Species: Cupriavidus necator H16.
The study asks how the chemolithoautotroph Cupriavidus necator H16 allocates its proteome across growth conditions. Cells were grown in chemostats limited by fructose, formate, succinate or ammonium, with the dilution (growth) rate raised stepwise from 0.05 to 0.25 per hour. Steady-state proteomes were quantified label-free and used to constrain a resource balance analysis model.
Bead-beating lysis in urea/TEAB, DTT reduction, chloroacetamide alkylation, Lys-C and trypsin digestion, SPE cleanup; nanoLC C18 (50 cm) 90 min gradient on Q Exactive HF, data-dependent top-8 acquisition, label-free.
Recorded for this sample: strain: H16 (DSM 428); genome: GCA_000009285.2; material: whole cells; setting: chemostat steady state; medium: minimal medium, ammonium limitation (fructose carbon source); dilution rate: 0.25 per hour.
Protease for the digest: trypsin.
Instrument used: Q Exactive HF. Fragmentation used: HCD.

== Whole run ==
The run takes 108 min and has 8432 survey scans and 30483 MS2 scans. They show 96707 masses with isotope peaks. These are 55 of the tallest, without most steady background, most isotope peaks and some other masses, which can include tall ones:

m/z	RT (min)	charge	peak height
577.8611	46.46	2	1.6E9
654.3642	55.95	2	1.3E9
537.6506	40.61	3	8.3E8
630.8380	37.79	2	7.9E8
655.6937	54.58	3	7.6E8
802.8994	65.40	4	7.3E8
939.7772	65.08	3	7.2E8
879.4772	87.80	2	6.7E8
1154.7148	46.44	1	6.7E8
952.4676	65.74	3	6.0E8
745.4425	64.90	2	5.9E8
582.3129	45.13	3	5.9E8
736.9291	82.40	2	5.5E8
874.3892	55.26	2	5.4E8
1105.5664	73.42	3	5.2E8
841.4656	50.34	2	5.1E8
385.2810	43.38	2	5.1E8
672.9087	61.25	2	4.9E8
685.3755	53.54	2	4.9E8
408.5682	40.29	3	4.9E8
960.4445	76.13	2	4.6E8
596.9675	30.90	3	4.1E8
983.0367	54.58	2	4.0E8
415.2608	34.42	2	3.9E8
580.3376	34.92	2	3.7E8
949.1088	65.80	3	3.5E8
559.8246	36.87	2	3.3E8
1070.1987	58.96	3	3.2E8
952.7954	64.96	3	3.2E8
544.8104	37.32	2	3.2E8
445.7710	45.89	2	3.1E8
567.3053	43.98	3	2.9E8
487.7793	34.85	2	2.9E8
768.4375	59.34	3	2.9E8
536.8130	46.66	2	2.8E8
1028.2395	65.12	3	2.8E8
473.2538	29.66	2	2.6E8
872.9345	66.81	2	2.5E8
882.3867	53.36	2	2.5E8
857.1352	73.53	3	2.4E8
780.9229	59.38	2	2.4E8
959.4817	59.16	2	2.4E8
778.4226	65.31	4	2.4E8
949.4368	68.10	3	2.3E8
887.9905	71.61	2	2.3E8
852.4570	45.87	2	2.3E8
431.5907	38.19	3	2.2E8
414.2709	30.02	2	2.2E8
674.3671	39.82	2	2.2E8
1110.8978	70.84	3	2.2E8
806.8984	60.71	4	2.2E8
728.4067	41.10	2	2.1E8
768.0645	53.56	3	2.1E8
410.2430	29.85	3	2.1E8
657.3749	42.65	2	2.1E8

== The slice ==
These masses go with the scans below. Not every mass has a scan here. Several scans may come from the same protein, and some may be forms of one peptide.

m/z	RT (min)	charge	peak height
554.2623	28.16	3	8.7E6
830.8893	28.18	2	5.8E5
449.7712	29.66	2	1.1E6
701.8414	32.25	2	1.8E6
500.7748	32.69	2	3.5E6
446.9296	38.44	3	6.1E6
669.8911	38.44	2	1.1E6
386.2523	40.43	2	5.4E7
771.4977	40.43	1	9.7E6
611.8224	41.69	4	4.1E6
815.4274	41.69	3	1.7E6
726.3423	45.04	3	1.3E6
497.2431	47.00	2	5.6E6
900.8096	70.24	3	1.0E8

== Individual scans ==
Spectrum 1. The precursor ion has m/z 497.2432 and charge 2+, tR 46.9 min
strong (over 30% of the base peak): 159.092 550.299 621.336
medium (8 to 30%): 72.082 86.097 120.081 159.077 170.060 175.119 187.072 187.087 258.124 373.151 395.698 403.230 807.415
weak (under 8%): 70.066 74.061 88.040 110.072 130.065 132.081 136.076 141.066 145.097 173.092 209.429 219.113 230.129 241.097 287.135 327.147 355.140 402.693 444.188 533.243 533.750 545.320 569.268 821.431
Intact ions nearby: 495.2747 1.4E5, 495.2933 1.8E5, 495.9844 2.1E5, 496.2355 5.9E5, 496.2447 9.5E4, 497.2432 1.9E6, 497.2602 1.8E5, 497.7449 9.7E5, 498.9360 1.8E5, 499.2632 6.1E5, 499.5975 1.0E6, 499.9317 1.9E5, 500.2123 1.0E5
What each peak is:
ion	m/z
y1	175.119
y3	403.230
y4	550.299
y5	621.336
y6	807.415
b2	187.072
b3	373.151
b4	444.188
y2-17	287.135
y6-17^2+	395.698
b3-18	355.140
a1	88.040
a2	159.077
int. AF	219.113
int. AW-28	230.129
int. AW	258.124
immonium V	72.082
immonium F	120.081
immonium W	159.092
Best match: DAWAFVER 99%

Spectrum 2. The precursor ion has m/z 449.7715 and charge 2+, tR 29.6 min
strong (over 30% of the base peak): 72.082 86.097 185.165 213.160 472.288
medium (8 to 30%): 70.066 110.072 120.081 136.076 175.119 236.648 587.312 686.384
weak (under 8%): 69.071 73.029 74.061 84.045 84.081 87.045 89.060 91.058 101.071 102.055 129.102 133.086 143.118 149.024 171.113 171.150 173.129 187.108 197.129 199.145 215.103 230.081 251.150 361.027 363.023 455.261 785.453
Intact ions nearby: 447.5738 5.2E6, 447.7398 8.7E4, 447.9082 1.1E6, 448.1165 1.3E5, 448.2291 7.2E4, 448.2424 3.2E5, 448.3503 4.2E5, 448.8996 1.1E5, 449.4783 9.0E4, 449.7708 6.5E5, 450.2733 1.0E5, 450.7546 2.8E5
What each peak is:
ion	m/z
y1	175.119
y4	472.288
y4^2+	236.648
y5	587.312
y6	686.384
y7	785.453
b2	213.160
y4-17	455.261
a2	185.165
int. VV-28	171.150
int. VD-28	187.108
int. PV	197.129
int. VV	199.145
int. VD	215.103
immonium P	70.066
immonium V	72.082
immonium T	74.061
immonium L/I	86.097
Best match: IVVDPVTR 99%

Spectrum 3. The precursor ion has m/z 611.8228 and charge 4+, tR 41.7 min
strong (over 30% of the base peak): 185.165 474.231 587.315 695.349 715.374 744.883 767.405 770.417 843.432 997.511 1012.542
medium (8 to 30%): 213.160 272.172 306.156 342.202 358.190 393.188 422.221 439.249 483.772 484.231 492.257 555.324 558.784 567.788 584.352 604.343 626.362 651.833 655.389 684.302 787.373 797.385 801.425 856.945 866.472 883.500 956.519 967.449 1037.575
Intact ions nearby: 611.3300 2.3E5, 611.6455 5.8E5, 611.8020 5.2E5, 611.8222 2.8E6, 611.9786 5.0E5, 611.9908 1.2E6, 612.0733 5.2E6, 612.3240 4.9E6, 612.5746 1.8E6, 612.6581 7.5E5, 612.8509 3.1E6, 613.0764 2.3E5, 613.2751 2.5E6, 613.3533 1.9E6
What each peak is:
ion	m/z
y7	787.373
y9	997.511
y10^2+	567.788
y12^2+	651.833
y13^2+	695.349
y14^2+	744.883
y15^2+	801.425
b4	474.231
b5	587.315
b6	715.374
b6^2+	358.190
b7	843.432
b7^2+	422.221
b8	956.519
y10-18^2+	558.784
y16-17^2+	856.945
b9-18	1037.575
int. LV-28	185.165
int. LV	213.160
int. PAH	306.156
int. SPAH	393.188
Best match: RTSELQQLVSPAHPLSSAGYFR 90%
Probable co-eluting peptide: RVEGLPDVPTFAEAGM(ox)K/3 at m/z 611.65, with b5 555.324, b7 767.405, b8 866.472, y9 967.449

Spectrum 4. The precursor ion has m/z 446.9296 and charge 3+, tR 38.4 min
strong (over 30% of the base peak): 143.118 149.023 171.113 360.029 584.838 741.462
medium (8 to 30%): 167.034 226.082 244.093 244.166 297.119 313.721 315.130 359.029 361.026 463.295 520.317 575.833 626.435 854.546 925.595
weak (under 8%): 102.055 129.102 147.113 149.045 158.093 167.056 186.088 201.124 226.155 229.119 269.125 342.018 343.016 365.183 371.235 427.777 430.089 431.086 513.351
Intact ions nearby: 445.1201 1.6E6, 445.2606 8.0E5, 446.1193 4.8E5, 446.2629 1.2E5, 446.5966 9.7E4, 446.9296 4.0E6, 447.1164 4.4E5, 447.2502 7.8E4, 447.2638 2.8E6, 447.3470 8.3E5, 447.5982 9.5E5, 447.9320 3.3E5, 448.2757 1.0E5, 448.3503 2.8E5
What each peak is:
ion	m/z
y1	147.113
y2	244.166
y4	513.351
y5	626.435
y5^2+	313.721
y6	741.462
y6^2+	371.235
y7	854.546
y7^2+	427.777
y8^2+	463.295
y9^2+	520.317
y10^2+	584.838
b2	171.113
y1-18	129.102
y2-18	226.155
y10-18^2+	575.833
a2	143.118
int. NA-28	158.093
int. NA	186.088
int. VE-28	201.124
int. EN-18	226.082
int. VE	229.119
int. EN	244.093
int. ENA-18	297.119
int. ENA	315.130
immonium E	102.055
Best match: AVENALDIRIPK 99%

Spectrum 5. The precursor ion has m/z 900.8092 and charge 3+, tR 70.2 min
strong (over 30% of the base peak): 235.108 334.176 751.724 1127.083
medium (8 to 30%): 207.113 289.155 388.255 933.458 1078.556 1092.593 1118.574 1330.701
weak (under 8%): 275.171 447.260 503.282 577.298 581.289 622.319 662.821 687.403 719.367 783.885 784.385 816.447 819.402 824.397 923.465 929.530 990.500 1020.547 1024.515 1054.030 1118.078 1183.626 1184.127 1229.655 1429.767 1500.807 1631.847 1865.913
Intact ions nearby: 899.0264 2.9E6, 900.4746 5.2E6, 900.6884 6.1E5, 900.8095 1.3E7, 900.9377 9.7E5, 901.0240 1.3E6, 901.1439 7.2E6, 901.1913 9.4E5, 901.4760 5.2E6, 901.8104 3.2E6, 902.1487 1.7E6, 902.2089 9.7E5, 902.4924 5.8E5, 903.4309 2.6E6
What each peak is:
ion	m/z
y2	275.171
y3	388.255
y4	503.282
y6	687.403
y7	816.447
y8	929.530
y9	1092.593
y10	1229.655
y11	1330.701
y12	1429.767
y13	1500.807
y14	1631.847
y19^2+	1078.556
y20^2+	1127.083
y21^2+	1183.626
b2	235.108
b3	334.176
b4	447.260
y20-18^2+	1118.078
y20-17^2+	1118.574
a2	207.113
int. PPEANL	622.319
y21^2+ M+1	1184.127
Best match: AYVLPPEANLMAVTHYLEALDLQK via the M+1 peak 99%

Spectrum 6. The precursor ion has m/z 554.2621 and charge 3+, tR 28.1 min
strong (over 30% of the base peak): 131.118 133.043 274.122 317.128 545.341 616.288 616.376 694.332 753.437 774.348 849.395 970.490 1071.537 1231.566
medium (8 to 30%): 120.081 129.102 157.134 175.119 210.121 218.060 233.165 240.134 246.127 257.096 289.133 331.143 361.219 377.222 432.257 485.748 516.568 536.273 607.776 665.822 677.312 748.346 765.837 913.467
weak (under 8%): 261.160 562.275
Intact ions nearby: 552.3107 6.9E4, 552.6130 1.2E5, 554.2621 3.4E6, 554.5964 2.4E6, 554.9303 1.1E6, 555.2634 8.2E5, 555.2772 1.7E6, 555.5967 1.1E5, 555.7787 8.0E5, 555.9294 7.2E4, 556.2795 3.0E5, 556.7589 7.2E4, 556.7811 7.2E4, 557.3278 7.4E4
What each peak is:
ion	m/z
y1	175.119
y3	361.219
y4	432.257
y5	545.341
y6	616.376
y7	753.437
y7^2+	377.222
y8	913.467
y9	970.490
y9^2+	485.748
y10	1071.537
y10^2+	536.273
y11	1231.566
y11^2+	616.288
y12^2+	665.822
y13^2+	694.332
y14^2+	774.348
y14^3+	516.568
b2	274.122
b3	331.143
y11-17^2+	607.776
y14-17^2+	765.837
a2	246.127
int. C(cam)G	218.060
int. C(cam)GV	317.128
immonium C(cam)	133.043
Best match: IC(cam)GVC(cam)TGC(cam)HALASVR 99%

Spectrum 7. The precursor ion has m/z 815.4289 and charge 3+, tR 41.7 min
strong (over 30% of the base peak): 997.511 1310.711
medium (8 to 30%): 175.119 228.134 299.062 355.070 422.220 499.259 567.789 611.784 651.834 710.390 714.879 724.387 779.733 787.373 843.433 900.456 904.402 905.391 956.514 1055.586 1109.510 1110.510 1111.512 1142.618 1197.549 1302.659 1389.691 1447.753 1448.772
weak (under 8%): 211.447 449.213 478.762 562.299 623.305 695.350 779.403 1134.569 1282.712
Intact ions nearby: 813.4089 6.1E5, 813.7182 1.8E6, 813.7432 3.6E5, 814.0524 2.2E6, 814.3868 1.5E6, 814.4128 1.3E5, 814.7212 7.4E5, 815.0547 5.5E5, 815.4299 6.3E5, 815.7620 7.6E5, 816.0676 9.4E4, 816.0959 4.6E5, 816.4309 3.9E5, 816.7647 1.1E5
Same neutral mass as scan 3, at another charge and at about the same time. The peaks in common include scan 3's b7, b7^2+, b8, y7, y9, y10^2+, y12^2+ and y13^2+.
What each peak is:
ion	m/z
y1	175.119
y7	787.373
y8	900.456
y9	997.511
y9^2+	499.259
y10	1134.569
y10^2+	567.789
y12	1302.659
y12^2+	651.834
y13	1389.691
y13^2+	695.350
b7	843.433
b7^2+	422.220
b8	956.514
b8^2+	478.762
b9	1055.586
b10	1142.618
b12	1310.711
b13	1447.753
b13^2+	724.387
a12	1282.712
Best match: RTSELQQLVSPAHPLSSAGYFR 90%

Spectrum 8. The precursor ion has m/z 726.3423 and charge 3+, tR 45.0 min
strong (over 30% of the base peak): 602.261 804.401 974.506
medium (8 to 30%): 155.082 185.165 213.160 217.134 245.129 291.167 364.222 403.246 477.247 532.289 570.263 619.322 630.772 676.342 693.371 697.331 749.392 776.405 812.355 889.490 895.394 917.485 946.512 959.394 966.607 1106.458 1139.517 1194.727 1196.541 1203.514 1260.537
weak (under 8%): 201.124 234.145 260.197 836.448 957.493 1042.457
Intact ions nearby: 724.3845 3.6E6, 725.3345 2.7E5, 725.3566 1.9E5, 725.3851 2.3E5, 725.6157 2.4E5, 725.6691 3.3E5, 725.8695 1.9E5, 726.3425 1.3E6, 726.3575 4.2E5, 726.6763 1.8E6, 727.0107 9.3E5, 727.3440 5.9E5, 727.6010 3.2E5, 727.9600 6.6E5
What each peak is:
ion	m/z
y2	234.145
y3	291.167
y4	477.247
y6	697.331
y7	812.355
y8	959.394
y9	1106.458
y10	1203.514
y10^2+	602.261
y11	1260.537
y11^2+	630.772
b3	403.246
b4	532.289
b5	619.322
b6	676.342
b7	804.401
b8	917.485
b9	974.506
y8-64	895.394
y9-64	1042.457
y10-64	1139.517
y10-64^2+	570.263
y11-64	1196.541
a7	776.405
a8	889.490
a9	946.512
int. GP	155.082
int. PF-28	217.134
int. PF	245.129
Best match: RFVESGQLGPFM(ox)N(deam)GYWGSK 99%

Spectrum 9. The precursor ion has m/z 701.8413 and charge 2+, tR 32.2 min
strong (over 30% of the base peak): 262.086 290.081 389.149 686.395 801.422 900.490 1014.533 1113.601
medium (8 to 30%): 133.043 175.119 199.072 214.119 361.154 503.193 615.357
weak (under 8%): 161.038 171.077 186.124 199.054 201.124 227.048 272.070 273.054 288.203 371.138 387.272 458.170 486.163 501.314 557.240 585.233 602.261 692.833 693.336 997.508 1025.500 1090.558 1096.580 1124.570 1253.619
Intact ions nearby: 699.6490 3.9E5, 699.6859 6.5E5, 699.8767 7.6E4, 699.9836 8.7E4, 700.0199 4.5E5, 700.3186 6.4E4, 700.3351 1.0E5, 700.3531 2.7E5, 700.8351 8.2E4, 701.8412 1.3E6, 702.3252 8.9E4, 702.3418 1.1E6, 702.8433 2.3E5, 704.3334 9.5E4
What each peak is:
ion	m/z
y1	175.119
y2	288.203
y3	387.272
y4	501.314
y5	615.357
y6	686.395
y7	801.422
y8	900.490
y9	1014.533
y10	1113.601
b2	290.081
b3	389.149
b4	503.193
b5	602.261
y9-17	997.508
y10-17	1096.580
b2-18	272.070
b3-18	371.138
b4-17	486.163
b5-17	585.233
a1	133.043
a2	262.086
a3	361.154
p-18^2+	692.833
int. VN-28	186.124
int. VN	214.119
p-18^2+ M+1	693.336
Best match: C(cam)EVNVDANNVIR 99%

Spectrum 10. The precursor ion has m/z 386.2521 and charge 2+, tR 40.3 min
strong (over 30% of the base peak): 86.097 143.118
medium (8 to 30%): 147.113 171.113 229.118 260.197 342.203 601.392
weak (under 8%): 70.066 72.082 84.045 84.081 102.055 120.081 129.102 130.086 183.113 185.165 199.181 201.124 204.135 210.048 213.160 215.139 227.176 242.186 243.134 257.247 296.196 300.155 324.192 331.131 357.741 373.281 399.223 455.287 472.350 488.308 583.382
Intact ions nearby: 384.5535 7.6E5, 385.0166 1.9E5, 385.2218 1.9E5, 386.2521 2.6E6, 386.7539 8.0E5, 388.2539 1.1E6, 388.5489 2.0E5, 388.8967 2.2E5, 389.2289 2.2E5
What each peak is:
ion	m/z
y1	147.113
y2	260.197
y3	373.281
y4	472.350
y5	601.392
y6^2+	357.741
b2	171.113
b3	300.155
b4	399.223
y1-18	129.102
y1-17	130.086
y2-18	242.186
y5-18	583.382
a2	143.118
int. VI-28	185.165
int. IL-28	199.181
int. EV-28	201.124
int. VI	213.160
int. LE-28	215.139
int. IL	227.176
int. EV	229.118
int. LE	243.134
int. LEV-18	324.192
int. LEV	342.203
int. LEVI	455.287
immonium V	72.082
immonium E-18	84.045
immonium K-17	84.081
immonium L/I	86.097
immonium E	102.055
Best match: GLEVILK 99%

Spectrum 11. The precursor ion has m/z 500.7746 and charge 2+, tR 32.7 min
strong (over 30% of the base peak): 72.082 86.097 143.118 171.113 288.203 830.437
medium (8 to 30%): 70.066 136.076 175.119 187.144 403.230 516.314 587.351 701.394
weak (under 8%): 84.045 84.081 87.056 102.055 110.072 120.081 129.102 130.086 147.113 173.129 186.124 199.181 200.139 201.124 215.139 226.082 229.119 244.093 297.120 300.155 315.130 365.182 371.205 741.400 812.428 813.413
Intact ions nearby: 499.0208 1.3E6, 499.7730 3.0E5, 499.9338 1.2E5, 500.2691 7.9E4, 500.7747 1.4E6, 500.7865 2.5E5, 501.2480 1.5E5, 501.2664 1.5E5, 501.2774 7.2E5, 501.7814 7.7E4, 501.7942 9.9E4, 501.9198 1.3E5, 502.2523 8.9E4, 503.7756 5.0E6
Compared with scan 4, this peptide measures about 338.23 Da lighter. Recurring here: that scan's b2. Moved by the same mass: scan 4's y4 to 175.119 (y1 here), y5 to 288.203 (y2 here), y6 to 403.230 (y3 here), y7 to 516.314 (y4 here).
What each peak is:
ion	m/z
y1	175.119
y2	288.203
y3	403.230
y4	516.314
y5	587.351
y6	701.394
y7	830.437
b2	171.113
b3	300.155
y7-18	812.428
y7-17	813.413
a2	143.118
int. VE-28	201.124
int. EN-18	226.082
int. VE	229.119
int. EN	244.093
int. ENA-18	297.120
int. ENA	315.130
immonium V	72.082
immonium E-18	84.045
immonium L/I	86.097
immonium N	87.056
immonium E	102.055
Best match: AVENALDIR 99%

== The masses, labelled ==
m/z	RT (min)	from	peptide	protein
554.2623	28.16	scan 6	IC(cam)GVC(cam)TGC(cam)HALASVR	hoxG
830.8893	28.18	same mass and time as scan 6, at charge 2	IC(cam)GVC(cam)TGC(cam)HALASVR	hoxG
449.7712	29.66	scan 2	IVVDPVTR	hoxG
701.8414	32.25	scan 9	C(cam)EVNVDANNVIR	hoxG
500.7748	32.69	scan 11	AVENALDIR	hoxG
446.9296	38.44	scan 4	AVENALDIRIPK	hoxG
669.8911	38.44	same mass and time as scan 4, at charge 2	AVENALDIRIPK	hoxG
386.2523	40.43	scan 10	GLEVILK	hoxG
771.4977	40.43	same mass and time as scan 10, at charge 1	GLEVILK	hoxG
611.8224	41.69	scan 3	RTSELQQLVSPAHPLSSAGYFR	hoxG
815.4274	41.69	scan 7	RTSELQQLVSPAHPLSSAGYFR	hoxG
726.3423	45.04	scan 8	RFVESGQLGPFM(ox)N(deam)GYWGSK	hoxG
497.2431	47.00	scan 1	DAWAFVER	hoxG
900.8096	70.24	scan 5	AYVLPPEANLMAVTHYLEALDLQK via the M+1 peak	hoxG

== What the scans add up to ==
- Scans 1, 2, 3, 4, 5, 6, 7, 8, 9, 10 and 11: 10 peptides of Uptake hydrogenase large subunit (hoxG, P31891). These scans cover residues 18-25, 32-43, 54-60, 66-100, 143-164 and 172-214 of its 618 residues.